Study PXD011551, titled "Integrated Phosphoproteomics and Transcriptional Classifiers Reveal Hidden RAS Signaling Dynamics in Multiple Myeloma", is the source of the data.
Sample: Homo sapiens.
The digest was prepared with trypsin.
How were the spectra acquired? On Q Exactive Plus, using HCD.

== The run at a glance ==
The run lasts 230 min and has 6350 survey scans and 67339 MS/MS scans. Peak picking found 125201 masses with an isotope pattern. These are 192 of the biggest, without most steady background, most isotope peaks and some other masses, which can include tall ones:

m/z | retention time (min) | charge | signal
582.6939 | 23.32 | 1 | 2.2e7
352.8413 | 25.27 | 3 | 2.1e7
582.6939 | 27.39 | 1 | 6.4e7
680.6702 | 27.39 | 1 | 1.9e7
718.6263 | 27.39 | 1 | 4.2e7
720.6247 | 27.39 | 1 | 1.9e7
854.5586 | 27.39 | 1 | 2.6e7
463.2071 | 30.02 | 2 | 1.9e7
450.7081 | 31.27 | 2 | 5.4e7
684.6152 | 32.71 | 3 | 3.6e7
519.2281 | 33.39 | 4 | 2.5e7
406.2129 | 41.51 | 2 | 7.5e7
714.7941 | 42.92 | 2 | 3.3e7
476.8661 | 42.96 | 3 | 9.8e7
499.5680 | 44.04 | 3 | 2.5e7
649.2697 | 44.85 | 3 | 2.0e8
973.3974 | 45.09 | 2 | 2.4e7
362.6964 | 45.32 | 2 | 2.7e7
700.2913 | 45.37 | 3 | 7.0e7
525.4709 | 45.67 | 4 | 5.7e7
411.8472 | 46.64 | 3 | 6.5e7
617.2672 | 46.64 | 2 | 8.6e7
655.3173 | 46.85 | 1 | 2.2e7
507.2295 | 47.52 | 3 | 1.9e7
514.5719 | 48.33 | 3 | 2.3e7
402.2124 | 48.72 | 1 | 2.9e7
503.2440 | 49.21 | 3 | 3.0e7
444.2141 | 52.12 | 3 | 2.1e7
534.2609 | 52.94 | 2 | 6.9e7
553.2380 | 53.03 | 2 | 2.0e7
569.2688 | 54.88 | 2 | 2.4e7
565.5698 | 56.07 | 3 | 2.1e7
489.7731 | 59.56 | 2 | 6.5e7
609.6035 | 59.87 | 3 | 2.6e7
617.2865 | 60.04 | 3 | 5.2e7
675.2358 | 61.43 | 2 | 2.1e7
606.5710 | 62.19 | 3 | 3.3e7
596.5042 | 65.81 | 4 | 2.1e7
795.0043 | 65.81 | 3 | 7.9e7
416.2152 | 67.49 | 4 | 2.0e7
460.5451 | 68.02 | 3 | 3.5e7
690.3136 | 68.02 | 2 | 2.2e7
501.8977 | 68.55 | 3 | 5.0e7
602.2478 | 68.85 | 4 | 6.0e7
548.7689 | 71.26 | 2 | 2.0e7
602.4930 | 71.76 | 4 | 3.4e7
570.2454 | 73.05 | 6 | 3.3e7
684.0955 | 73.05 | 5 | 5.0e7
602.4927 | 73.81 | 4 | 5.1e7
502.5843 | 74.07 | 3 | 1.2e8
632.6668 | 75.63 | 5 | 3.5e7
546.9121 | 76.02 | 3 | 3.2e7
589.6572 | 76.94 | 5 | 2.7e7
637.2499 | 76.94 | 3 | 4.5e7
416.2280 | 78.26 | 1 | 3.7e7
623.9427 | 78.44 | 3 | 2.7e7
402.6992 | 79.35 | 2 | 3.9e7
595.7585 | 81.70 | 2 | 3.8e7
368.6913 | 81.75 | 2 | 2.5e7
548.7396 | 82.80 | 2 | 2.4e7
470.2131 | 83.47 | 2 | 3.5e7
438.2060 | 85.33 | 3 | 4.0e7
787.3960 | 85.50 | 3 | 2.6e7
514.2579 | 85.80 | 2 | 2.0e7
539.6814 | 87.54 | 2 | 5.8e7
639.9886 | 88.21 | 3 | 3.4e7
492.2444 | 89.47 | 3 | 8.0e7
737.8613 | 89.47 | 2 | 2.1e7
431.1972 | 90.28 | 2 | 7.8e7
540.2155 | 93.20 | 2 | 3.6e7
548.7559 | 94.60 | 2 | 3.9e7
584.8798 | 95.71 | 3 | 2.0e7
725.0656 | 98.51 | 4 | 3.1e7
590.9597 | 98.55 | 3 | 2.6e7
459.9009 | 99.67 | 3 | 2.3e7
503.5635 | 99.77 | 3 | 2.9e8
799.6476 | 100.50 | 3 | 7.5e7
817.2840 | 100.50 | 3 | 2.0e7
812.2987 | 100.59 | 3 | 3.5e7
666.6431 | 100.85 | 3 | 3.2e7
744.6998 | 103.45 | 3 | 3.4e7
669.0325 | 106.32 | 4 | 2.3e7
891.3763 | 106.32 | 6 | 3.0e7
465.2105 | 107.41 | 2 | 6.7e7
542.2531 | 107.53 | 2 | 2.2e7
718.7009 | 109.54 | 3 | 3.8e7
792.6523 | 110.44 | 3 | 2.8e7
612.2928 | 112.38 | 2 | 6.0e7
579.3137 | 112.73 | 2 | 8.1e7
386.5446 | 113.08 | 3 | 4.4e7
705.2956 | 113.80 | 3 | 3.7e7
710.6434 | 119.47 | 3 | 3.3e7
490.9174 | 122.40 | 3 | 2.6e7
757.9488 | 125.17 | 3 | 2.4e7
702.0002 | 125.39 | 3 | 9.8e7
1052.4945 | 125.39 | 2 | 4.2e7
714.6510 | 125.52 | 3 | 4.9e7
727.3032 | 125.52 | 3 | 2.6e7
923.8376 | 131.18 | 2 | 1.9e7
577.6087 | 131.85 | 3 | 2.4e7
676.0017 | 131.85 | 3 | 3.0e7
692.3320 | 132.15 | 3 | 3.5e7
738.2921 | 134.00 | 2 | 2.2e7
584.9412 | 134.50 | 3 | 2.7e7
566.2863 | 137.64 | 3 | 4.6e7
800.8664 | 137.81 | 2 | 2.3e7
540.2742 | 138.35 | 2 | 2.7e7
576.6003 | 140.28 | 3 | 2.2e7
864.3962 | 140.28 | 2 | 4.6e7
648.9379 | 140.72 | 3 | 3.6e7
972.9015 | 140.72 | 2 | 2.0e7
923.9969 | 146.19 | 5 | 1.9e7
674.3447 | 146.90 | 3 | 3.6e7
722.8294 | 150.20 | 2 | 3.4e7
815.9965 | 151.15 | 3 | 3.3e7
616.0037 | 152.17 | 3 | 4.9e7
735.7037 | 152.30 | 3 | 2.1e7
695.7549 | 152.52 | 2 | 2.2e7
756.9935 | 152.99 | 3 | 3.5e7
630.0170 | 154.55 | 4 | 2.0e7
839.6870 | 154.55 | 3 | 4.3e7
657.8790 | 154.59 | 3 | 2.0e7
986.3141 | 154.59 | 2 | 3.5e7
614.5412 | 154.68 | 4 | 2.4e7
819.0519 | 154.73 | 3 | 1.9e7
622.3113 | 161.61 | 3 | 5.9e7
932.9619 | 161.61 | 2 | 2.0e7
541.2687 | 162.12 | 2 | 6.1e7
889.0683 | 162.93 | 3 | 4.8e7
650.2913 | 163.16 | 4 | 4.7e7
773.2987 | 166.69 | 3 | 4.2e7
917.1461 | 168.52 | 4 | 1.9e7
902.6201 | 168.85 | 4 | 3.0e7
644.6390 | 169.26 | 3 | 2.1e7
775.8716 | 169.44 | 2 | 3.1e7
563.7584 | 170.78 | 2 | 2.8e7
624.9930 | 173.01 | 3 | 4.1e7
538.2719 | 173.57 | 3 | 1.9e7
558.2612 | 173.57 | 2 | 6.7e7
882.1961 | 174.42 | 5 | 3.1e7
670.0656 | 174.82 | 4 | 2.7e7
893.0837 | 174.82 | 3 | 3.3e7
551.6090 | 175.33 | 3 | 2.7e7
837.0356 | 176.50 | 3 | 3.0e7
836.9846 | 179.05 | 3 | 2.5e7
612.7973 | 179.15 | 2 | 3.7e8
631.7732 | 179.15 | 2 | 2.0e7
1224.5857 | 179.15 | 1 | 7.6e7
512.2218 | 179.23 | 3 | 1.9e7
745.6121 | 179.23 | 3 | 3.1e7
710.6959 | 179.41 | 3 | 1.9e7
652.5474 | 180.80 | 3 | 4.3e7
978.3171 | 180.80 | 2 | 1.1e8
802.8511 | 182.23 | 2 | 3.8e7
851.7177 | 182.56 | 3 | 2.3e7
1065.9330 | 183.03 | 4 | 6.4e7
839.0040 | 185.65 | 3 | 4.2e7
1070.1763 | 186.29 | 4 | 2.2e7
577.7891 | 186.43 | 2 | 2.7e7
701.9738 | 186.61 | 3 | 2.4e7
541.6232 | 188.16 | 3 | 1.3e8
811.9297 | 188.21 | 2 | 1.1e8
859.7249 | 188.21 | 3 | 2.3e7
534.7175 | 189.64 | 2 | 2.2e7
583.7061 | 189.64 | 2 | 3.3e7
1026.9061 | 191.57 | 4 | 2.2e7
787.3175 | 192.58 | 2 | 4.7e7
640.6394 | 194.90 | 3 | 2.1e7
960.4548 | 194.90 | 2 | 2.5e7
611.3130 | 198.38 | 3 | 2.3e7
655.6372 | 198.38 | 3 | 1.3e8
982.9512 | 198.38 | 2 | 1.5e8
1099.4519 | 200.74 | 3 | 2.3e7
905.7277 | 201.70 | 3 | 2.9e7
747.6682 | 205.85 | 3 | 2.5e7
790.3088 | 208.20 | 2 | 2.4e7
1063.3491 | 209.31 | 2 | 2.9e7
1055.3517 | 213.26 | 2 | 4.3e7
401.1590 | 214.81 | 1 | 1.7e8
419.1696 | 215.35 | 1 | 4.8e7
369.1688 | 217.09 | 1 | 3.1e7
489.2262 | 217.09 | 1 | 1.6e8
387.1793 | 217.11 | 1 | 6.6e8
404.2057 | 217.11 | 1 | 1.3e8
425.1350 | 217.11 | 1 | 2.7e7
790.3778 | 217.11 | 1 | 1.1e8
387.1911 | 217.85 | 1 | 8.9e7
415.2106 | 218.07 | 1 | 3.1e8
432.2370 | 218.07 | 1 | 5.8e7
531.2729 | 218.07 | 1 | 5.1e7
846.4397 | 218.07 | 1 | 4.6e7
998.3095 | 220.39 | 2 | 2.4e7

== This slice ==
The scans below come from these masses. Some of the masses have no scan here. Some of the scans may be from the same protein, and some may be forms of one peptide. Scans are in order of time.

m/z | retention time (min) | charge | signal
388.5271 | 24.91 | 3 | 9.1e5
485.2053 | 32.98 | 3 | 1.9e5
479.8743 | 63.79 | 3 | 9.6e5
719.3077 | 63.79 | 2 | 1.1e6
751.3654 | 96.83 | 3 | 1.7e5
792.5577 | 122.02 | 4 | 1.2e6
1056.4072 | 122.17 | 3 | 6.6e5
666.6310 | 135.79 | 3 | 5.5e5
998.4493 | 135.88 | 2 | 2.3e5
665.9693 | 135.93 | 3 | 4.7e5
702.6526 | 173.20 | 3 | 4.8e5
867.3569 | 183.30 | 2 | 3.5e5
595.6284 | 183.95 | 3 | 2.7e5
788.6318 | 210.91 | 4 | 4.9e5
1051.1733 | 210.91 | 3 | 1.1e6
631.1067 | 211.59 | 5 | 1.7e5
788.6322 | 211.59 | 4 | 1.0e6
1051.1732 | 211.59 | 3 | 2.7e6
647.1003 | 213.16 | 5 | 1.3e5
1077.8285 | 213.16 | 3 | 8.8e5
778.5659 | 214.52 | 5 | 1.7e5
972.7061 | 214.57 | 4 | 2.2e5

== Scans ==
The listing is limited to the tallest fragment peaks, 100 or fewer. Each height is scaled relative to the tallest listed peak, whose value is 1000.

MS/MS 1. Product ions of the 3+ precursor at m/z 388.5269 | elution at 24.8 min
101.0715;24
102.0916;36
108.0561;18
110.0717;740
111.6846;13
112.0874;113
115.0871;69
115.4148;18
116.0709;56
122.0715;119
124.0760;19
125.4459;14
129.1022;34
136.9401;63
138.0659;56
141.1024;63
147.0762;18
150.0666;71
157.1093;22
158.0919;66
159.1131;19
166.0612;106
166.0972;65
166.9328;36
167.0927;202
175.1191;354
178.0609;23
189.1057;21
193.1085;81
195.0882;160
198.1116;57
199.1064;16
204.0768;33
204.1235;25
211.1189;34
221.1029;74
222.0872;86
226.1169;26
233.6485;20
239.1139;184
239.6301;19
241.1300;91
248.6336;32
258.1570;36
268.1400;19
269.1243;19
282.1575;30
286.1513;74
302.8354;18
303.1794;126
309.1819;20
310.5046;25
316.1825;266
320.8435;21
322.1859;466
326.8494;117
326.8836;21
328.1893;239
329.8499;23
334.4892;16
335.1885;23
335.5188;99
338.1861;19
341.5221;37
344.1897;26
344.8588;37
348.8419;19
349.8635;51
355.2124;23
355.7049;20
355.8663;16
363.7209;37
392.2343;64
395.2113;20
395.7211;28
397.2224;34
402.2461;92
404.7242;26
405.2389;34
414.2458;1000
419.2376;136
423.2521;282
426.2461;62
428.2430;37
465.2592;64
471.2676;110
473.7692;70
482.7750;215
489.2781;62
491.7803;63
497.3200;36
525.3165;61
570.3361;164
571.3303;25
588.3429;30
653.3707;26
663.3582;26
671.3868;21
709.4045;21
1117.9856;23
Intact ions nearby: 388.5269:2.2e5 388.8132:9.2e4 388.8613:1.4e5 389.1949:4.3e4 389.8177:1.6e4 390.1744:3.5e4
Possible sequences:
* THT(+79.97)RVSVQR [uncertain]
* THTRVS(+79.97)VQR [uncertain]
The doubt is over which residue is modified.
Protein: Small ribosomal subunit protein uS5 (RPS2, P15880)
Assigned peaks for the leading candidate: [(101.0715, "imm(Q)"), (110.0717, "imm(H)"), (112.0874, "imm(R-NH3)"), (157.1093, "y1-H2O+"), (158.0919, "y1-NH3+"), (175.1191, "y1+"), (211.1189, "a2+"), (221.1029, "b2-H2O+"), (239.1139, "b2+"), (239.6301, "b4-H3PO4++"), (286.1513, "y2-NH3+"), (303.1794, "y2+"), (355.8663, "precursor-H3PO4+++"), (363.7209, "y6-H2O++"), (402.2461, "y3+"), (414.2458, "y7-H3PO4++"), (471.2676, "y4-H2O+"), (482.7750, "y8-H3PO4++"), (489.2781, "y4+"), (570.3361, "y5-H2O+"), (588.3429, "y5+")]

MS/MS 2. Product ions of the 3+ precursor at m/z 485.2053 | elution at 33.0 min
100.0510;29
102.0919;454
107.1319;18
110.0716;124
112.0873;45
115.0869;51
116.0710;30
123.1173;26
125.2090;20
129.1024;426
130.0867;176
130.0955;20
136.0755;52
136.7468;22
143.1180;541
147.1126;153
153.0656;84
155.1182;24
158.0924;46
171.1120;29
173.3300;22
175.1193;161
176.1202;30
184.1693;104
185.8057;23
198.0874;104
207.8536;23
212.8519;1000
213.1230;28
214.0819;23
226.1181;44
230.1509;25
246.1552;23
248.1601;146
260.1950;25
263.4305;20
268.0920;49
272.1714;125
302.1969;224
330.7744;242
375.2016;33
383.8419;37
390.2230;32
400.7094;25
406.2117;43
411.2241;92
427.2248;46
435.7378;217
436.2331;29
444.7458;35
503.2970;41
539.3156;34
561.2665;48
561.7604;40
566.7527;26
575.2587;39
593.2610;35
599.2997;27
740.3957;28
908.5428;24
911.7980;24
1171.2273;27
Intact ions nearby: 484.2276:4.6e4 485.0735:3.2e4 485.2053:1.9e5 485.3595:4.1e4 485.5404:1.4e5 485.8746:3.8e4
Possible sequences:
* AVS(+79.97)M(+15.99)DNSNKYTK [probable]
Protein: Forkhead box protein O3 (FOXO3, O43524)
Assigned peaks: [(116.0710, "y2-NH3++"), (129.1024, "y1-H2O+"), (130.0867, "y1-NH3+"), (136.0755, "imm(Y)"), (143.1180, "a2+"), (147.1126, "y1+"), (171.1120, "b2+"), (230.1509, "y2-H2O+"), (248.1601, "y2+"), (411.2241, "y3+"), (539.3156, "y4+"), (593.2610, "y10-H3PO4++"), (740.3957, "y6+")]

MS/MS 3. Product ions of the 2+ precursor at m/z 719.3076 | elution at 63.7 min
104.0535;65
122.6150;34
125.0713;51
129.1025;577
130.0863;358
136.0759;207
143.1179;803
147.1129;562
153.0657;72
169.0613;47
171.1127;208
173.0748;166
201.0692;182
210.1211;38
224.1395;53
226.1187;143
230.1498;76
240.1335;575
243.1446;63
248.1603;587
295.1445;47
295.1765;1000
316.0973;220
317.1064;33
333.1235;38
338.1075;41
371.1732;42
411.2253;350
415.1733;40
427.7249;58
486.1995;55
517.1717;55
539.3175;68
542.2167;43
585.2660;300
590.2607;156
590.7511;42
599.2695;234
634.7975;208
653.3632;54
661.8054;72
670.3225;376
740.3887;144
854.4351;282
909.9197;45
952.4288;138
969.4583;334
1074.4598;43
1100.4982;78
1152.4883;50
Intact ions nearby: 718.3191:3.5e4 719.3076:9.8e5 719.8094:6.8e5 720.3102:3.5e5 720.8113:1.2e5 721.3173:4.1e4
Relative to scan 2, the neutral mass is about 15.99 Da lighter. Recurring here: scan 2's b2+, y1+, y2+, y3+, y4+ and y6+.
Possible sequences:
* AVS(+79.97)MDNSNKYTK [secure]
Protein: Forkhead box protein O3 (FOXO3, O43524)
Assigned peaks: [(104.0535, "imm(M)"), (129.1025, "y1-H2O+"), (130.0863, "y1-NH3+"), (136.0759, "imm(Y)"), (143.1179, "a2+"), (147.1129, "y1+"), (171.1127, "b2+"), (230.1498, "y2-H2O+"), (240.1335, "b3-H3PO4+"), (243.1446, "int NK"), (248.1603, "y2+"), (317.1064, "int DNS"), (338.1075, "b3+"), (371.1732, "b4-H3PO4+"), (411.2253, "y3+"), (427.7249, "y7++"), (486.1995, "b5-H3PO4+"), (539.3175, "y4+"), (585.2660, "y10-H3PO4++"), (634.7975, "y11-H3PO4++"), (653.3632, "y5+"), (670.3225, "precursor-H3PO4++"), (740.3887, "y6+"), (854.4351, "y7+"), (952.4288, "y8-NH3+"), (969.4583, "y8+"), (1100.4982, "y9+")]

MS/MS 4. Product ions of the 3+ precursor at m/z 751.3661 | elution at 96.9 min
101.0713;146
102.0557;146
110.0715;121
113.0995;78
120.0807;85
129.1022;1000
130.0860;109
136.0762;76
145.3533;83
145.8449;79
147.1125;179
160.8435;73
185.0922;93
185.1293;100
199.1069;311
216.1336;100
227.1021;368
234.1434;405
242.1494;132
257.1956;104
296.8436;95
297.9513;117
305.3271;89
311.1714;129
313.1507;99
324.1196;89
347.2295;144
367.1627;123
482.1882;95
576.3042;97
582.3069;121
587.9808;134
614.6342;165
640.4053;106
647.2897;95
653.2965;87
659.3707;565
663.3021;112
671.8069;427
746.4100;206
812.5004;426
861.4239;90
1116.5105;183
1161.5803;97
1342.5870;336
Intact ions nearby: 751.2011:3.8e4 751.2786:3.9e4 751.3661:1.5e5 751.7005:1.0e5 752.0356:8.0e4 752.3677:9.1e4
Possible sequences:
* KKAALQTAPES(+79.97)ADDSPSQLSK [probable]
* KKAALQTAPESADDS(+79.97)PSQLSK [outside chance]
The doubt is over which residue is modified.
Protein: Forkhead box protein O3 (FOXO3, O43524)
Assigned peaks for the leading candidate: [(101.0713, "imm(Q)"), (102.0557, "imm(E)"), (129.1022, "b2++"), (130.0860, "y1-NH3+"), (147.1125, "y1+"), (185.0922, "int SP"), (185.1293, "int AL"), (199.1069, "int PE-CO"), (216.1336, "y2-H2O+"), (227.1021, "int PE"), (234.1434, "y2+"), (242.1494, "int LQ"), (257.1956, "b2+"), (313.1507, "int PSQ"), (347.2295, "y3+"), (640.4053, "b6+"), (659.3707, "y6+"), (671.8069, "y13-H3PO4++"), (746.4100, "y7+"), (812.5004, "b8+"), (861.4239, "y8+"), (1116.5105, "y11-H3PO4+"), (1342.5870, "y13-H3PO4+")]

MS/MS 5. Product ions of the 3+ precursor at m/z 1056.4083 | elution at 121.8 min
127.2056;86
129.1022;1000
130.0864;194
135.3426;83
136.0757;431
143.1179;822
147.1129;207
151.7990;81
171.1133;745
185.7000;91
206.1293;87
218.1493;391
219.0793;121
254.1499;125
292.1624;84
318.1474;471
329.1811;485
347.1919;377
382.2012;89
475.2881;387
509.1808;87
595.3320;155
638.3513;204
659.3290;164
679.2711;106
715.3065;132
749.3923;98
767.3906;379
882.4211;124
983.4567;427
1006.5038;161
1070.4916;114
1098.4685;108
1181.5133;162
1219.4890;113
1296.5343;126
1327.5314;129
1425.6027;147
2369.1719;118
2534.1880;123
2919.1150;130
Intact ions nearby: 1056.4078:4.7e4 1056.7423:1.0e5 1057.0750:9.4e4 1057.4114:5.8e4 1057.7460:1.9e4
Possible sequences:
* GLM(+15.99)AGGRPEGQYS(+79.97)EDEDT(+79.97)DTDEYKEAK [uncertain]
* GLM(+15.99)AGGRPEGQY(+79.97)SEDEDT(+79.97)DTDEYKEAK [outside chance]
* GLM(+15.99)AGGRPEGQY(+79.97)S(+79.97)EDEDTDTDEYKEAK [outside chance]
The doubt is over which residue is modified.
Protein: Chaperone Ric-8A (RIC8A, Q9NPQ8)
Assigned peaks for the leading candidate: [(129.1022, "y1-H2O+"), (130.0864, "y1-NH3+"), (136.0757, "imm(Y)"), (143.1179, "a2+"), (147.1129, "y1+"), (171.1133, "b2+"), (218.1493, "y2+"), (219.0793, "int M(+15.99)A"), (254.1499, "b3-CH4SO+"), (318.1474, "b3+"), (329.1811, "y3-H2O+"), (347.1919, "y3+"), (475.2881, "y4+"), (595.3320, "b7-CH4SO+"), (638.3513, "y5+"), (659.3290, "b7+"), (767.3906, "y6+"), (882.4211, "y7+"), (983.4567, "y8+"), (1006.5038, "b11-CH4SO+"), (1070.4916, "b11+"), (1425.6027, "y12-H3PO4+")]

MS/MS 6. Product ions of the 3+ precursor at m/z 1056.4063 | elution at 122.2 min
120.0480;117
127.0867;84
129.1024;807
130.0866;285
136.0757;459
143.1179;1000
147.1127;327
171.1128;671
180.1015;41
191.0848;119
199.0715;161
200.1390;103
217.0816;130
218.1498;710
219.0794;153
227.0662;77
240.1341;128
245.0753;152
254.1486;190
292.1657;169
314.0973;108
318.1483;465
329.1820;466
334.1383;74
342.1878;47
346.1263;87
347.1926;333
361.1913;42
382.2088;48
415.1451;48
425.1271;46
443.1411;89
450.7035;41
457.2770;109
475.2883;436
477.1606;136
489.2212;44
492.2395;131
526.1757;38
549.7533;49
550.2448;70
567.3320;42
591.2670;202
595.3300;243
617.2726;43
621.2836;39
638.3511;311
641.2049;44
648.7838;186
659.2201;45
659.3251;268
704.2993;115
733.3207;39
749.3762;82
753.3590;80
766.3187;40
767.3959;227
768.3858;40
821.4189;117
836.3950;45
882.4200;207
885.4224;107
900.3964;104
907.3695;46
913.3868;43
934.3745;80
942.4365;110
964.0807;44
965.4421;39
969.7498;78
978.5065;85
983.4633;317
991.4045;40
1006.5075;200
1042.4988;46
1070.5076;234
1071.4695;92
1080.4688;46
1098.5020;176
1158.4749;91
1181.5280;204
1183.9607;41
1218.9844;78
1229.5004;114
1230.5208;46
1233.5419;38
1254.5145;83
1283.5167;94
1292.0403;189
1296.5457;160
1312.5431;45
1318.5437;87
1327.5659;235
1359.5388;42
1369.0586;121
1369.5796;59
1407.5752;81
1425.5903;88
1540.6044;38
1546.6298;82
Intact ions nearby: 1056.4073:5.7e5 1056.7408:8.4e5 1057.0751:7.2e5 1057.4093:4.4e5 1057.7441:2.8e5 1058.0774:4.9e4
Possible sequences:
* GLM(+15.99)AGGRPEGQYS(+79.97)EDEDT(+79.97)DTDEYKEAK [favoured]
* GLM(+15.99)AGGRPEGQY(+79.97)SEDEDT(+79.97)DTDEYKEAK [outside chance]
The doubt is over which residue is modified.
Protein: Chaperone Ric-8A (RIC8A, Q9NPQ8)
Assigned peaks for the leading candidate: [(129.1024, "y1-H2O+"), (130.0866, "y1-NH3+"), (136.0757, "imm(Y)"), (143.1179, "a2+"), (147.1127, "y1+"), (171.1128, "b2+"), (191.0848, "int M(+15.99)A-CO"), (199.0715, "int DT-H2O"), (200.1390, "y2-H2O+"), (217.0816, "int DT"), (218.1498, "y2+"), (219.0794, "int M(+15.99)A"), (227.0662, "int ED-H2O"), (245.0753, "int ED"), (254.1486, "b3-CH4SO+"), (292.1657, "int YK"), (318.1483, "b3+"), (329.1820, "y3-H2O+"), (342.1878, "int AGGR"), (346.1263, "int TDE"), (347.1926, "y3+"), (382.2088, "b5-CH4SO+"), (457.2770, "y4-H2O+"), (475.2883, "y4+"), (492.2395, "y8++"), (549.7533, "y9++"), (591.2670, "y10-H3PO4++"), (595.3300, "b7-CH4SO+"), (638.3511, "y5+"), (648.7838, "y11-H3PO4++"), (659.3251, "b7+"), (749.3762, "y6-H2O+"), (767.3959, "y6+"), (882.4200, "y7+"), (885.4224, "b9+"), (942.4365, "b10+"), (965.4421, "y8-H2O+"), (983.4633, "y8+"), (1006.5075, "b11-CH4SO+"), (1070.5076, "b11+"), (1080.4688, "y9-H2O+"), (1098.5020, "y9+"), (1181.5280, "y10-H3PO4+"), (1296.5457, "y11-H3PO4+"), (1425.5903, "y12-H3PO4+")]

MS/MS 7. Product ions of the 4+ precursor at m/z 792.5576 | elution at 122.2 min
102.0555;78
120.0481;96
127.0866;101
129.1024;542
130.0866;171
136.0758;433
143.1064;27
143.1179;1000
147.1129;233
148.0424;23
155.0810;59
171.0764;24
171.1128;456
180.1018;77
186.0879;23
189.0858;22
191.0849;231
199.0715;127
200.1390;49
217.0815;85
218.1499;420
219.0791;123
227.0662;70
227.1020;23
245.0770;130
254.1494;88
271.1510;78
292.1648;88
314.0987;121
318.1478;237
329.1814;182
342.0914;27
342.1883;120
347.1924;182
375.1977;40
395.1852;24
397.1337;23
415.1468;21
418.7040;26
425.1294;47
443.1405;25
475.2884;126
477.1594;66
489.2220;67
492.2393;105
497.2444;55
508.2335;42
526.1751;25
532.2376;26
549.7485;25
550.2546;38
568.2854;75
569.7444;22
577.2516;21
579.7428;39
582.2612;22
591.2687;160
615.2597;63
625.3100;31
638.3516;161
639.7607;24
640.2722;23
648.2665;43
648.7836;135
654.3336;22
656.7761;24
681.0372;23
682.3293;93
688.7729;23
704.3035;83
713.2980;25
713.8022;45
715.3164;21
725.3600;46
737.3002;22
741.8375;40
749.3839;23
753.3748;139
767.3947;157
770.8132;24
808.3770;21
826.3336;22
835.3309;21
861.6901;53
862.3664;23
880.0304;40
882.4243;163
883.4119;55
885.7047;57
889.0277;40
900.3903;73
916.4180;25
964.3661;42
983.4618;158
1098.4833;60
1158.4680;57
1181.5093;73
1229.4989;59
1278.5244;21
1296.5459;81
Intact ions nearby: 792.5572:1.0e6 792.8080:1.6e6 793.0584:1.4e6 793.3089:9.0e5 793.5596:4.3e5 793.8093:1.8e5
Possible sequences:
* GLM(+15.99)AGGRPEGQYS(+79.97)EDEDT(+79.97)DTDEYKEAK [favoured]
* GLM(+15.99)AGGRPEGQY(+79.97)SEDEDT(+79.97)DTDEYKEAK [outside chance]
The doubt is over which residue is modified.
Protein: Chaperone Ric-8A (RIC8A, Q9NPQ8)
Assigned peaks for the leading candidate: [(102.0555, "imm(E)"), (129.1024, "y1-H2O+"), (130.0866, "y1-NH3+"), (136.0758, "imm(Y)"), (143.1179, "a2+"), (147.1129, "y1+"), (171.1128, "b2+"), (186.0879, "int GQ"), (189.0858, "int DT-CO"), (191.0849, "int M(+15.99)A-CO"), (199.0715, "int DT-H2O"), (200.1390, "y2-H2O+"), (217.0815, "int DT"), (218.1499, "y2+"), (219.0791, "int M(+15.99)A"), (227.0662, "int ED-H2O"), (227.1020, "int PE"), (245.0770, "int ED"), (254.1494, "b3-CH4SO+"), (271.1510, "int GGR"), (292.1648, "int YK"), (318.1478, "b3+"), (329.1814, "y3-H2O+"), (342.1883, "int AGGR"), (347.1924, "y3+"), (375.1977, "y6-H2O++"), (475.2884, "y4+"), (492.2393, "y8++"), (549.7485, "y9++"), (550.2546, "int EYKE"), (591.2687, "y10-H3PO4++"), (638.3516, "y5+"), (648.7836, "y11-H3PO4++"), (688.7729, "y11-H2O++"), (713.2980, "y12-H3PO4++"), (749.3839, "y6-H2O+"), (767.3947, "y6+"), (770.8132, "y13-H3PO4++"), (835.3309, "y14-H3PO4++"), (882.4243, "y7+"), (983.4618, "y8+"), (1098.4833, "y9+"), (1296.5459, "y11-H3PO4+")]

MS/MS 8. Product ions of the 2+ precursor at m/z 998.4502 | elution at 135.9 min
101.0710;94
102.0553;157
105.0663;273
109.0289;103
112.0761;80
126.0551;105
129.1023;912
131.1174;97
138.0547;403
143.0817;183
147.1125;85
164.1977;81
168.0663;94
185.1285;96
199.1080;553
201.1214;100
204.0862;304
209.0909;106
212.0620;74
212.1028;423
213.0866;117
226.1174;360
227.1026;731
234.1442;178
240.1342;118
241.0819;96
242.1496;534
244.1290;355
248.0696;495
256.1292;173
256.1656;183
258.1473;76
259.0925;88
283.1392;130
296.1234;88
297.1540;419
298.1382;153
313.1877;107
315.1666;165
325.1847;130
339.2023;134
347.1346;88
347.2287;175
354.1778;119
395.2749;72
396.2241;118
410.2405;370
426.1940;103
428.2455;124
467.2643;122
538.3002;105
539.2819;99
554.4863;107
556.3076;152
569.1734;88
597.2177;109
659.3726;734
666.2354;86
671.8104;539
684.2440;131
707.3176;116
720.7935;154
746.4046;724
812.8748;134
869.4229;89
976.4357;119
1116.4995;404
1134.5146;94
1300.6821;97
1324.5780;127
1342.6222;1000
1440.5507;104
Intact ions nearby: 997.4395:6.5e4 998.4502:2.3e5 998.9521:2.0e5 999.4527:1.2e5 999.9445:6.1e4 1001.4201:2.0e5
Relative to scan 4, the neutral mass is about 256.19 Da lighter. The peaks in common include scan 4's y1+, y2+, y3+, y6+ and y7+. Shifted by that mass: that scan's b8+ to 556.3076 (b6+ here).
Possible sequences:
* AALQTAPES(+79.97)ADDSPSQLSK [probable]
* AALQTAPESADDS(+79.97)PSQLSK [outside chance]
The doubt is over which residue is modified.
Protein: Forkhead box protein O3 (FOXO3, O43524)
Assigned peaks for the leading candidate: [(101.0710, "imm(Q)"), (102.0553, "imm(E)"), (129.1023, "y1-H2O+"), (143.0817, "b2+"), (147.1125, "y1+"), (234.1442, "y2+"), (256.1656, "b3+"), (298.1382, "int APE"), (313.1877, "int ALQ"), (347.2287, "y3+"), (467.2643, "b5-H2O+"), (538.3002, "b6-H2O+"), (539.2819, "b6-NH3+"), (556.3076, "b6+"), (659.3726, "y6+"), (671.8104, "y13-H3PO4++"), (720.7935, "y13++"), (746.4046, "y7+"), (1342.6222, "y13-H3PO4+")]

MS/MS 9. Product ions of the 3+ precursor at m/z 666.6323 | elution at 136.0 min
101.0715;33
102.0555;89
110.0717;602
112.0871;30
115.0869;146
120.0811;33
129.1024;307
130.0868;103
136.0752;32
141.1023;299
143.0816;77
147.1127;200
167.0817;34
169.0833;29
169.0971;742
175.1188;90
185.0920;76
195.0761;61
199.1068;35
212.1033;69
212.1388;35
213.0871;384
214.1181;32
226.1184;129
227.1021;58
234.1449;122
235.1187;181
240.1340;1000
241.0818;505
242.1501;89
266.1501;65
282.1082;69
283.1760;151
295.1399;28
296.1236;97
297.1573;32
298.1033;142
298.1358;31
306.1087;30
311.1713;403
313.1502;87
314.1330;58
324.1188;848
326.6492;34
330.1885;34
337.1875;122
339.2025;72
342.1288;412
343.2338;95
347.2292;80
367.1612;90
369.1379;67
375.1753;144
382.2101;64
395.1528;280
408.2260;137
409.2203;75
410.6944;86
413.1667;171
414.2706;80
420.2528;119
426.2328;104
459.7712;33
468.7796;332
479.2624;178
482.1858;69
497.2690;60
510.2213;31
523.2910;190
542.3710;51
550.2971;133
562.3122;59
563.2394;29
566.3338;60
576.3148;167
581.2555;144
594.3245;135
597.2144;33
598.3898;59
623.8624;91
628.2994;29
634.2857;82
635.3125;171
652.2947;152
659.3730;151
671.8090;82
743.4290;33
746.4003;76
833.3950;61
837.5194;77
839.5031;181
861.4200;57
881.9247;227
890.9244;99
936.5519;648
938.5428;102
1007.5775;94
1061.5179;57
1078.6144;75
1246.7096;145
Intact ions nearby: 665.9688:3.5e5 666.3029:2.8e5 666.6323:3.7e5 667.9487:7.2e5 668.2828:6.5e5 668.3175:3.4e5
Possible sequences:
* AALQTAPES(+79.97)ADDSPSQLSK with an M+2 precursor [uncertain]
* AALQ(+0.98)T(+79.97)APESADDSPSQLSK with an M+1 precursor [outside chance]
* AALQT(+79.97)APESADDSPSQLSK with an M+2 precursor [outside chance]
Protein: Forkhead box protein O3 (FOXO3, O43524), if the peptide is right
Assigned peaks for the leading candidate: [(101.0715, "imm(Q)"), (102.0555, "imm(E)"), (115.0869, "a2+"), (129.1024, "y1-H2O+"), (130.0868, "y1-NH3+"), (143.0816, "b2+"), (147.1127, "y1+"), (234.1449, "y2+"), (330.1885, "y6++"), (347.2292, "y3+"), (562.3122, "y5+"), (659.3730, "y6+"), (671.8090, "y13-H3PO4++"), (746.4003, "y7+"), (861.4200, "y8+")]

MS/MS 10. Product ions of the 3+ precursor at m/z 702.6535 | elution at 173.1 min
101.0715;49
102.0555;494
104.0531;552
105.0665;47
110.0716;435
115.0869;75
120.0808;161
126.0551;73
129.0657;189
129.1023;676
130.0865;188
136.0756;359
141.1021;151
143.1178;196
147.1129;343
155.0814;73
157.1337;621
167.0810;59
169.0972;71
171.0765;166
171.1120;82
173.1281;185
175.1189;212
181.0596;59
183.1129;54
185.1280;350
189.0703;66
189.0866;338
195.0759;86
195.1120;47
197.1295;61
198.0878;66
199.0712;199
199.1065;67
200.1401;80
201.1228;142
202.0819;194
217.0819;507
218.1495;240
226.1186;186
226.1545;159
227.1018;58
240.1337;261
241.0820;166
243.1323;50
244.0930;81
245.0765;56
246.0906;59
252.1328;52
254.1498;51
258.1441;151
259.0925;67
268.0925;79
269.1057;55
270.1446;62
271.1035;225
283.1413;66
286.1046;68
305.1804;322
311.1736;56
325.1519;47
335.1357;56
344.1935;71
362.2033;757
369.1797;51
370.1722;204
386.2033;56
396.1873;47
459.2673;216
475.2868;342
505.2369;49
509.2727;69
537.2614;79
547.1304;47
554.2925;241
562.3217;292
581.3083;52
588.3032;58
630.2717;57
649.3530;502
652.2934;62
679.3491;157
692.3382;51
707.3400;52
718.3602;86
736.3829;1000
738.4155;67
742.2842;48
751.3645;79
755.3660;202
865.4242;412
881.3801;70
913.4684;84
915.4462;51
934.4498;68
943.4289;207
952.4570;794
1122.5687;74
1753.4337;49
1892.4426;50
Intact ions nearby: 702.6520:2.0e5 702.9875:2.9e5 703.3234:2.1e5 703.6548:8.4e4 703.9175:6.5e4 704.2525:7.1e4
Possible sequences:
* ALSNS(+79.97)VSNMGLSESSSLGSAK [uncertain]
* ALSNSVS(+79.97)NMGLSESSSLGSAK [uncertain]
The doubt is over which residue is modified.
Protein: Forkhead box protein O3 (FOXO3, O43524)
Assigned peaks for the leading candidate: [(102.0555, "imm(E)"), (104.0531, "imm(M)"), (129.1023, "y1-H2O+"), (130.0865, "y1-NH3+"), (143.1178, "int GL-CO"), (147.1129, "y1+"), (157.1337, "a2+"), (171.1120, "int GL"), (185.1280, "b2+"), (189.0703, "int MG"), (189.0866, "int SE-CO"), (199.0712, "int SE-H2O"), (200.1401, "y2-H2O+"), (201.1228, "y2-NH3+"), (202.0819, "int SN"), (217.0819, "int SE"), (218.1495, "y2+"), (240.1337, "int GLS-H2O"), (246.0906, "int NM"), (254.1498, "b3-H2O+"), (258.1441, "int GLS"), (305.1804, "y3+"), (344.1935, "y4-H2O+"), (362.2033, "y4+"), (369.1797, "b4-NH3+"), (386.2033, "b4+"), (475.2868, "y5+"), (554.2925, "b6-H3PO4+"), (562.3217, "y6+"), (649.3530, "y7+"), (736.3829, "y8+"), (755.3660, "b8-H3PO4+"), (865.4242, "y9+"), (934.4498, "y10-H2O+"), (943.4289, "b10-H3PO4+"), (952.4570, "y10+"), (1122.5687, "y12+")]

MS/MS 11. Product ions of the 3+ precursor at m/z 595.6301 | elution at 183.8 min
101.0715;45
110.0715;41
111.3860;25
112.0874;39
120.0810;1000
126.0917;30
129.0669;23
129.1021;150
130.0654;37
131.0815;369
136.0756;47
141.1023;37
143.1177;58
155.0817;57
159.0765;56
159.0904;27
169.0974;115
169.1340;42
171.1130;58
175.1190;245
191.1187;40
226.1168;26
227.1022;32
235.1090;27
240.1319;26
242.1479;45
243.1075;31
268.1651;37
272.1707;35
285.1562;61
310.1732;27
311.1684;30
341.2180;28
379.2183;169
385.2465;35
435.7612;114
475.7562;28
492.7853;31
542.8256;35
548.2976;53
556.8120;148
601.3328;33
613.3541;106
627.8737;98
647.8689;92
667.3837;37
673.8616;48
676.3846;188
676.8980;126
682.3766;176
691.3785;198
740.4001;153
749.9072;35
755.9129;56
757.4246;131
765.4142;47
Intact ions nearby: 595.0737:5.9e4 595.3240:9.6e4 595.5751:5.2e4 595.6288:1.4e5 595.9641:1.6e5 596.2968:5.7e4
Possible sequences:
* SAFSS(+79.97)LQNIPESLRR [probable]
* SAFS(+79.97)SLQNIPESLRR [outside chance]
The doubt is over which residue is modified.
Protein: Protein Shroom3 (SHROOM3, Q8TF72)
Assigned peaks for the leading candidate: [(101.0715, "imm(Q)"), (112.0874, "imm(R-NH3)"), (120.0810, "imm(F)"), (131.0815, "a2+"), (159.0765, "b2+"), (175.1190, "y1+"), (227.1022, "int PE"), (235.1090, "int FS"), (242.1479, "int LQ"), (243.1075, "int QN"), (379.2183, "y6++"), (435.7612, "y7++"), (492.7853, "y8++"), (548.2976, "y9-NH3++"), (556.8120, "y9++"), (613.3541, "y10++"), (647.8689, "y11-H3PO4++"), (691.3785, "y12-H3PO4++"), (740.4001, "y6-NH3+"), (757.4246, "y6+")]

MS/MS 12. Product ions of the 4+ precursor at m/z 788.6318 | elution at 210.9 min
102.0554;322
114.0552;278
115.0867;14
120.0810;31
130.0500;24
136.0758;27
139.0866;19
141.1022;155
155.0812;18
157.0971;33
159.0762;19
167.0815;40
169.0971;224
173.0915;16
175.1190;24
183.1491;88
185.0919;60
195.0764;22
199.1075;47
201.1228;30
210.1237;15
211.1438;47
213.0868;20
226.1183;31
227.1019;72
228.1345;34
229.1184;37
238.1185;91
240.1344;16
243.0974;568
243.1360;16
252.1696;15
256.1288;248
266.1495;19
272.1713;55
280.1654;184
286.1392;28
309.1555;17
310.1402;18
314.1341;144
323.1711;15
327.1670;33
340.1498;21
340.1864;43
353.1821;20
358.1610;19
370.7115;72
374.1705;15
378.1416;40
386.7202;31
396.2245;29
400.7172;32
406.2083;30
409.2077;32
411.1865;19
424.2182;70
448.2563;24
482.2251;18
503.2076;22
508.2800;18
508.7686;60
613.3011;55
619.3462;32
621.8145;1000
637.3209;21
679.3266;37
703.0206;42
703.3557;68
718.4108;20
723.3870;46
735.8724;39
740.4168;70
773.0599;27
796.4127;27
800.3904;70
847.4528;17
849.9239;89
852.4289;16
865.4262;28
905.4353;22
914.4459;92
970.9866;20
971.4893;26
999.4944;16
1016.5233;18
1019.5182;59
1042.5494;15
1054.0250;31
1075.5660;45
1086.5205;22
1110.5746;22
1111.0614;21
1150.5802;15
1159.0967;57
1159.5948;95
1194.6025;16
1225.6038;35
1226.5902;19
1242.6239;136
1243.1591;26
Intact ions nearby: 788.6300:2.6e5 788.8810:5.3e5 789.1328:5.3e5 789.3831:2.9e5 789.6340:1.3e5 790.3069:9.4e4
Possible sequences:
* (+42.01)-AEAPASPAPLS(+79.97)PLEVELDPEFEPQSRPR [secure]
Protein: Forkhead box protein O3 (FOXO3, O43524) (or a close relative)
Assigned peaks: [(102.0554, "imm(E)"), (114.0552, "b1+"), (120.0810, "imm(F)"), (141.1022, "int AP-CO"), (157.0971, "int SP-CO"), (159.0762, "int AS"), (167.0815, "int SP-H2O"), (169.0971, "int AP"), (175.1190, "y1+"), (183.1491, "int PL-CO"), (185.0919, "int SP"), (199.1075, "int PE-CO"), (201.1228, "int EV-CO"), (211.1438, "int PL"), (213.0868, "int DP"), (226.1183, "int PQ"), (227.1019, "int PE"), (229.1184, "int EV"), (238.1185, "int PAS-H2O"), (240.1344, "int APA"), (243.0974, "b2+"), (243.1360, "int LE"), (256.1288, "int PAS"), (266.1495, "int PAP"), (272.1713, "y2+"), (286.1392, "a3+"), (314.1341, "b3+"), (327.1670, "int APAS"), (340.1498, "int EVE-H2O"), (340.1864, "int PLE"), (353.1821, "int PASP"), (358.1610, "int EVE"), (370.7115, "y6++"), (374.1705, "int PEF"), (378.1416, "int PLS(+79.97)"), (411.1865, "b4+"), (424.2182, "int PASPA"), (482.2251, "b5+"), (508.7686, "y8++"), (613.3011, "y10-NH3++"), (621.8145, "y10++"), (679.3266, "y11++"), (723.3870, "y6-NH3+"), (735.8724, "y12++"), (740.4168, "y6+"), (800.3904, "y13++"), (849.9239, "y14++"), (852.4289, "y7-NH3+"), (905.4353, "y15-H2O++"), (914.4459, "y15++"), (970.9866, "y16++"), (971.4893, "y16++ isotope"), (999.4944, "y8-NH3+"), (1016.5233, "y8+"), (1019.5182, "y17++"), (1054.0250, "y18-H3PO4++"), (1110.5746, "y19-H3PO4++"), (1159.0967, "y20-H3PO4++"), (1159.5948, "y20-H3PO4++ isotope"), (1194.6025, "y21-H3PO4++"), (1225.6038, "y10-NH3+"), (1242.6239, "y10+")]

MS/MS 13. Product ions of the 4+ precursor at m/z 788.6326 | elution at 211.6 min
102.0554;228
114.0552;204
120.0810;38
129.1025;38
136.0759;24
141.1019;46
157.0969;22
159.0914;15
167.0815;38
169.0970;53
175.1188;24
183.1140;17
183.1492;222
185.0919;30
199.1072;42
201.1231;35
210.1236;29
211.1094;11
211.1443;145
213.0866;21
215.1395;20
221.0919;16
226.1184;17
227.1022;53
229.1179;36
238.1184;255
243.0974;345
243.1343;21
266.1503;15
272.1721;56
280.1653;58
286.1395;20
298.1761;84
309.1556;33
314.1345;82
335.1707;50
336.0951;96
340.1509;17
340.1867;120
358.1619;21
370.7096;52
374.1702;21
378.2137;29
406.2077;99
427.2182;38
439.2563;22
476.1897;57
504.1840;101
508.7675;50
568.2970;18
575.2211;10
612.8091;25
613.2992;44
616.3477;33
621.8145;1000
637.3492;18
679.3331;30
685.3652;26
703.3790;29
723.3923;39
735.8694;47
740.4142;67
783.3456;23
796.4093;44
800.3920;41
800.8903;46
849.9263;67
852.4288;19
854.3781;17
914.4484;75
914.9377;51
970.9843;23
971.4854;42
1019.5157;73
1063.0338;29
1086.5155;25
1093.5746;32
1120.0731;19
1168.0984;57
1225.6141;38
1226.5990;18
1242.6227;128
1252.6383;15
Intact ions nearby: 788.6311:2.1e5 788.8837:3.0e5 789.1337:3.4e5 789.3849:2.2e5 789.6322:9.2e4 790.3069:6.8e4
The same precursor as scan 12. A modification may sit on another residue here, which would move the fragments between the two sites. Recurring here: that scan's y10++, y11++, y12++, y13++, y14++, y15++, y16++ and y17++.
Possible sequences:
* (+42.01)-AEAPAS(+79.97)PAPLSPLEVELDPEFEPQSRPR [secure]
Protein: Forkhead box protein O3 (FOXO3, O43524) (or a close relative)
Assigned peaks: [(102.0554, "imm(E)"), (114.0552, "b1+"), (120.0810, "imm(F)"), (141.1019, "int AP-CO"), (157.0969, "int SP-CO"), (167.0815, "int SP-H2O"), (169.0970, "int AP"), (175.1188, "y1+"), (183.1140, "int LS-H2O"), (183.1492, "int PL-CO"), (185.0919, "int SP"), (199.1072, "int PE-CO"), (201.1231, "int LS"), (211.1094, "int EV-H2O"), (211.1443, "int PL"), (213.0866, "int DP"), (215.1395, "int LE-CO"), (226.1184, "int PQ"), (227.1022, "int PE"), (229.1179, "int EV"), (243.0974, "b2+"), (243.1343, "int LE"), (266.1503, "int PAP"), (272.1721, "y2+"), (280.1653, "int PLS-H2O"), (286.1395, "a3+"), (298.1761, "int PLS"), (314.1345, "b3+"), (336.0951, "int PAS(+79.97)"), (340.1509, "int EVE-H2O"), (340.1867, "int PLE"), (358.1619, "int EVE"), (370.7096, "y6++"), (374.1702, "int PEF"), (427.2182, "int SPLE"), (439.2563, "int PLEV"), (504.1840, "int PAS(+79.97)PA"), (508.7675, "y8++"), (568.2970, "int PLEVE"), (612.8091, "y10-H2O++"), (613.2992, "y10-NH3++"), (621.8145, "y10++"), (679.3331, "y11++"), (723.3923, "y6-NH3+"), (735.8694, "y12++"), (740.4142, "y6+"), (800.3920, "y13++"), (800.8903, "y13++ isotope"), (849.9263, "y14++"), (852.4288, "y7-NH3+"), (914.4484, "y15++"), (970.9843, "y16++"), (971.4854, "y16++ isotope"), (1019.5157, "y17++"), (1063.0338, "y18++"), (1168.0984, "y20++"), (1242.6227, "y10+")]

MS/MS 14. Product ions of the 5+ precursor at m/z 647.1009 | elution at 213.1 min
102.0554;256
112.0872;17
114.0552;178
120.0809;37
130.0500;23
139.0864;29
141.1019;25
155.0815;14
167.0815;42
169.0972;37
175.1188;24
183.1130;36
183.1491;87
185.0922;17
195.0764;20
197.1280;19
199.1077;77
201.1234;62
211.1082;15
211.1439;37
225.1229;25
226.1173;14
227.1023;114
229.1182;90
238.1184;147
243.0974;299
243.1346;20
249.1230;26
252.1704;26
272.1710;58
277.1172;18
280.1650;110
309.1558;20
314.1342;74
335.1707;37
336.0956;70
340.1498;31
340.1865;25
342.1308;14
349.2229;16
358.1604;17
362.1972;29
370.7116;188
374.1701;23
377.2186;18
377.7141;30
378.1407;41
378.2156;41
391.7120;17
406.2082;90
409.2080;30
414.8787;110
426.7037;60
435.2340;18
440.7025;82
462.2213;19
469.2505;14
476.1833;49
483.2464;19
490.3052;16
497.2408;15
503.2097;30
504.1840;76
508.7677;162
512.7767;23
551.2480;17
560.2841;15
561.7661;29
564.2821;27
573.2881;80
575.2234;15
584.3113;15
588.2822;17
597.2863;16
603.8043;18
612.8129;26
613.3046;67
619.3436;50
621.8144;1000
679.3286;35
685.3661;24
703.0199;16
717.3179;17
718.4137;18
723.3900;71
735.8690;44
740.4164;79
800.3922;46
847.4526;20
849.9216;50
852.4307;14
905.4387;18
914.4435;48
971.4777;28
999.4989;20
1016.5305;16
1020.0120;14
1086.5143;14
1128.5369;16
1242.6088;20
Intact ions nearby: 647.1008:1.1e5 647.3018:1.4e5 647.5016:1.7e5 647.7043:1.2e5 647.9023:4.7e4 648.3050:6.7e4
Against scan 13, this peptide measures about 79.97 Da heavier. The peaks in common include scan 13's y6++, y8++, y10++, y11++, y12++, y13++, y14++ and y15++.
Possible sequences:
* (+42.01)-AEAPAS(+79.97)PAPLS(+79.97)PLEVELDPEFEPQSRPR [secure]
Protein: Forkhead box protein O3 (FOXO3, O43524) (or a close relative)
Assigned peaks: [(102.0554, "imm(E)"), (112.0872, "imm(R-NH3)"), (114.0552, "b1+"), (120.0809, "imm(F)"), (141.1019, "int AP-CO"), (169.0972, "int AP"), (175.1188, "y1+"), (183.1491, "int PL-CO"), (199.1077, "int PE-CO"), (201.1234, "int EV-CO"), (211.1082, "int EV-H2O"), (211.1439, "int PL"), (225.1229, "int LE-H2O"), (226.1173, "int PQ"), (227.1023, "int PE"), (229.1182, "int EV"), (243.0974, "b2+"), (243.1346, "int LE"), (249.1230, "int EF-CO"), (272.1710, "y2+"), (277.1172, "int EF"), (314.1342, "b3+"), (336.0956, "int PAS(+79.97)"), (340.1498, "int EVE-H2O"), (340.1865, "int PLE"), (342.1308, "int DPE"), (358.1604, "int EVE"), (362.1972, "y6-NH3++"), (370.7116, "y6++"), (374.1701, "int PEF"), (378.1407, "int PLS(+79.97)"), (414.8787, "y10+++"), (435.2340, "y7++"), (469.2505, "int PQSR"), (503.2097, "int PEFE"), (504.1840, "int PAS(+79.97)PA"), (508.7677, "y8++"), (551.2480, "b6-H3PO4+"), (564.2821, "y9-H2O++"), (573.2881, "y9++"), (588.2822, "int PLS(+79.97)PL"), (612.8129, "y10-H2O++"), (613.3046, "y10-NH3++"), (621.8144, "y10++"), (679.3286, "y11++"), (717.3179, "int PLS(+79.97)PLE"), (723.3900, "y6-NH3+"), (735.8690, "y12++"), (740.4164, "y6+"), (800.3922, "y13++"), (849.9216, "y14++"), (852.4307, "y7-NH3+"), (905.4387, "y15-H2O++"), (914.4435, "y15++"), (999.4989, "y8-NH3+"), (1016.5305, "y8+"), (1128.5369, "y9-NH3+")]

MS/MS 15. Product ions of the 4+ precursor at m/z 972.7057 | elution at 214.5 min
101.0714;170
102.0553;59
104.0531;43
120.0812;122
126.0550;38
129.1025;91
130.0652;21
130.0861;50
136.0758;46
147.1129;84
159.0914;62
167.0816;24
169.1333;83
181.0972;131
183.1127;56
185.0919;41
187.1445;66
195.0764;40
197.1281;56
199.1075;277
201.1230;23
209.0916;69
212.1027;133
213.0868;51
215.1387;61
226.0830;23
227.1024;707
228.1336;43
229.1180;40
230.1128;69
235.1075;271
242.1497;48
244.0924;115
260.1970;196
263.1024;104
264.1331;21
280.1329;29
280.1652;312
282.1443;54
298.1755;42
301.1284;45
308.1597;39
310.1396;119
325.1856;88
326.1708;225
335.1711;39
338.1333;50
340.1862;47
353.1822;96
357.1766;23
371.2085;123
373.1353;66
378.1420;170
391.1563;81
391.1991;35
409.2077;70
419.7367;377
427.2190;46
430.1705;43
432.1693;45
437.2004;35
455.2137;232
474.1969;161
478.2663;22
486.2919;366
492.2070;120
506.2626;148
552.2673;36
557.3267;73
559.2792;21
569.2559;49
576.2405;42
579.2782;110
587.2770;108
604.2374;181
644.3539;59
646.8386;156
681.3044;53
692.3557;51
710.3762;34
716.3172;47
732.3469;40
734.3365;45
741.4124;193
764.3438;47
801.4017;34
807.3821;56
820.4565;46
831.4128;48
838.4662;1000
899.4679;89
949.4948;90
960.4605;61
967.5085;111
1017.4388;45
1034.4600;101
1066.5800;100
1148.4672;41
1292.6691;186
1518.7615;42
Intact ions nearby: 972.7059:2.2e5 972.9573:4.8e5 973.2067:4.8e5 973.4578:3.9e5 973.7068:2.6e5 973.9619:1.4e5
Possible sequences:
* DFQTLENWMLQTLNEEPVT(+79.97)PEPEVEPPSAPELK [probable]
Protein: Thioredoxin domain-containing protein 5 (TXNDC5, Q8NBS9)
Assigned peaks: [(101.0714, "imm(Q)"), (102.0553, "imm(E)"), (104.0531, "imm(M)"), (120.0812, "imm(F)"), (129.1025, "y1-H2O+"), (130.0861, "y1-NH3+"), (147.1129, "y1+"), (159.0914, "imm(W)"), (167.0816, "int PS-H2O"), (169.1333, "int PV-CO"), (185.0919, "int PS"), (187.1445, "int TL-CO"), (197.1281, "int PV"), (199.1075, "int EP-CO"), (201.1230, "int EV-CO"), (209.0916, "int EP-H2O"), (212.1027, "int QT-H2O"), (215.1387, "int TL"), (226.0830, "int EN-H2O"), (227.1024, "int EP"), (228.1336, "int LN"), (229.1180, "int EV"), (230.1128, "int QT"), (235.1075, "a2+"), (242.1497, "int LQ"), (244.0924, "int EN"), (260.1970, "y2+"), (263.1024, "b2+"), (264.1331, "int PPS-H2O"), (282.1443, "int PPS"), (301.1284, "int NW"), (308.1597, "int EPV-H2O"), (326.1708, "int EPV"), (340.1862, "int PEL"), (353.1822, "int PPSA"), (357.1766, "int LEN"), (371.2085, "y7++"), (373.1353, "int NEE"), (378.1420, "int PVT(+79.97)"), (391.1563, "b3+"), (419.7367, "y8++"), (430.1705, "int ENW"), (432.1693, "int NWM"), (455.2137, "int EEPV"), (474.1969, "b4-H2O+"), (486.2919, "y4+"), (492.2070, "b4+"), (552.2673, "int PEPEV"), (557.3267, "y5+"), (579.2782, "int PPSAPE"), (587.2770, "b5-H2O+"), (604.2374, "int PVT(+79.97)PE"), (644.3539, "y6+"), (646.8386, "y12++"), (681.3044, "int PEPEVE"), (716.3172, "b6-H2O+"), (734.3365, "b6+"), (741.4124, "y7+"), (801.4017, "y15-H3PO4++"), (820.4565, "y8-H2O+"), (838.4662, "y8+"), (899.4679, "y17-H3PO4++"), (949.4948, "y9-H2O+"), (967.5085, "y9+"), (1017.4388, "b8-NH3+"), (1034.4600, "b8+"), (1066.5800, "y10+"), (1148.4672, "b9-NH3+"), (1292.6691, "y12+"), (1518.7615, "y14+")]

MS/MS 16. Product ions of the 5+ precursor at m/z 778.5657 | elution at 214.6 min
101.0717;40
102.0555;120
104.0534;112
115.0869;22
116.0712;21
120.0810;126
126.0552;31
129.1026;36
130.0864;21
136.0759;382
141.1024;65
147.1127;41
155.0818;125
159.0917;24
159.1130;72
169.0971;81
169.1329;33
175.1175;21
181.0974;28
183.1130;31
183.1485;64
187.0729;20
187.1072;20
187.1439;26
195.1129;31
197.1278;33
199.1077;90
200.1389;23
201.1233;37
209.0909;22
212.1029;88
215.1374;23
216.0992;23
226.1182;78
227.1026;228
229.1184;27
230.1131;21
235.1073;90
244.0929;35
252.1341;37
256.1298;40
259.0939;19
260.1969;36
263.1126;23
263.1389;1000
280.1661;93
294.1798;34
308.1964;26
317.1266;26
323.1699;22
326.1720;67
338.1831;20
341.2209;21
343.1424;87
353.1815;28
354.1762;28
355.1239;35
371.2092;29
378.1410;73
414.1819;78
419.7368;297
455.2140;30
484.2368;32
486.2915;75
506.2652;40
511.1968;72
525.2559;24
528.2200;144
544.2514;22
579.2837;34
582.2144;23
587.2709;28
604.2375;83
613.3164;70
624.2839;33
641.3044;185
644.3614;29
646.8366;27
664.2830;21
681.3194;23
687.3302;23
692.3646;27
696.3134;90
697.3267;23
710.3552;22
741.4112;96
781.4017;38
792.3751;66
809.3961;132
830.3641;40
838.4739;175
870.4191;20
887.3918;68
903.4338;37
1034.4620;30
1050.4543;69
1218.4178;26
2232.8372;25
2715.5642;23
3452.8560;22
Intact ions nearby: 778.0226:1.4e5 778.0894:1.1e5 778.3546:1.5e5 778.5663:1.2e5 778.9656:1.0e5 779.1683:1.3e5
Possible sequences:
* DFQTLENWMLQTLNEEPVT(+79.97)PEPEVEPPSAPELK with an M+1 precursor [favoured]
* DFQTLENWMLQT(+79.97)LNEEPVTPEPEVEPPSAPELK with an M+1 precursor [outside chance]
* DFQT(+79.97)LENWMLQTLNEEPVTPEPEVEPPSAPELK with an M+1 precursor [outside chance]
The doubt is over which residue is modified.
Protein: Thioredoxin domain-containing protein 5 (TXNDC5, Q8NBS9)
Assigned peaks for the leading candidate: [(101.0717, "imm(Q)"), (102.0555, "imm(E)"), (104.0534, "imm(M)"), (120.0810, "imm(F)"), (129.1026, "y1-H2O+"), (130.0864, "y1-NH3+"), (147.1127, "y1+"), (159.0917, "imm(W)"), (235.1073, "a2+"), (260.1969, "y2+"), (371.2092, "y7++"), (419.7368, "y8++"), (486.2915, "y4+"), (644.3614, "y6+"), (646.8366, "y12++"), (741.4112, "y7+"), (830.3641, "b7-H2O+"), (838.4739, "y8+"), (1034.4620, "b8+")]

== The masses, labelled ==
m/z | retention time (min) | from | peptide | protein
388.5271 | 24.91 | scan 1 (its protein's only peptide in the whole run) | THT(+79.97)RVSVQR (site uncertain) | RPS2 (rests on one peptide)
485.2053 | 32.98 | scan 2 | AVS(+79.97)M(+15.99)DNSNKYTK | FOXO3
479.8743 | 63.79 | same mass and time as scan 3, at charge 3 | AVS(+79.97)MDNSNKYTK | FOXO3
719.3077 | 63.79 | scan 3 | AVS(+79.97)MDNSNKYTK | FOXO3
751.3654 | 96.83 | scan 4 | KKAALQTAPES(+79.97)ADDSPSQLSK (site uncertain) | FOXO3
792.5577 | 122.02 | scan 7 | GLM(+15.99)AGGRPEGQYS(+79.97)EDEDT(+79.97)DTDEYKEAK (site uncertain) | RIC8A
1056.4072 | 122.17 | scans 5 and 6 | GLM(+15.99)AGGRPEGQYS(+79.97)EDEDT(+79.97)DTDEYKEAK (site uncertain) | RIC8A
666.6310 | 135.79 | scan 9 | AALQTAPES(+79.97)ADDSPSQLSK with an M+2 precursor (uncertain) | FOXO3, if the peptide is right
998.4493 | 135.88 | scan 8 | AALQTAPES(+79.97)ADDSPSQLSK (site uncertain) | FOXO3
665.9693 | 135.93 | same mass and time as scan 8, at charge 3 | AALQTAPES(+79.97)ADDSPSQLSK (site uncertain) | FOXO3
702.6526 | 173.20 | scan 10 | ALSNS(+79.97)VSNMGLSESSSLGSAK (site uncertain) | FOXO3
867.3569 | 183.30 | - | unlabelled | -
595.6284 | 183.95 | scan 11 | SAFSS(+79.97)LQNIPESLRR (site uncertain) | SHROOM3
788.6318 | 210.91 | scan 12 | (+42.01)-AEAPASPAPLS(+79.97)PLEVELDPEFEPQSRPR | FOXO3 (or a close relative)
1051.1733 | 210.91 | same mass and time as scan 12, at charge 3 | (+42.01)-AEAPASPAPLS(+79.97)PLEVELDPEFEPQSRPR | FOXO3 (or a close relative)
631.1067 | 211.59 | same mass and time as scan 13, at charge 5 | (+42.01)-AEAPAS(+79.97)PAPLSPLEVELDPEFEPQSRPR | FOXO3 (or a close relative)
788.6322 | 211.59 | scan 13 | (+42.01)-AEAPAS(+79.97)PAPLSPLEVELDPEFEPQSRPR | FOXO3 (or a close relative)
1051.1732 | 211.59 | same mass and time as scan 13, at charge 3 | (+42.01)-AEAPAS(+79.97)PAPLSPLEVELDPEFEPQSRPR | FOXO3 (or a close relative)
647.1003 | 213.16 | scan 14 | (+42.01)-AEAPAS(+79.97)PAPLS(+79.97)PLEVELDPEFEPQSRPR | FOXO3 (or a close relative)
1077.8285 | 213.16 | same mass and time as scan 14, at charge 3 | (+42.01)-AEAPAS(+79.97)PAPLS(+79.97)PLEVELDPEFEPQSRPR | FOXO3 (or a close relative)
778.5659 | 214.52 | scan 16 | DFQTLENWMLQTLNEEPVT(+79.97)PEPEVEPPSAPELK with an M+1 precursor (site uncertain) | TXNDC5
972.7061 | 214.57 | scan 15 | DFQTLENWMLQTLNEEPVT(+79.97)PEPEVEPPSAPELK | TXNDC5

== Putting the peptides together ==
- Scans 2, 3, 4, 8, 10, 12, 13 and 14: 5 peptides of Forkhead box protein O3 (FOXO3, O43524). These scans cover residues 2-29, 251-262, 270-290 and 549-569 of its 673 residues. 1 of the peptides could also come from a close relative. Scan 9 may belong here too.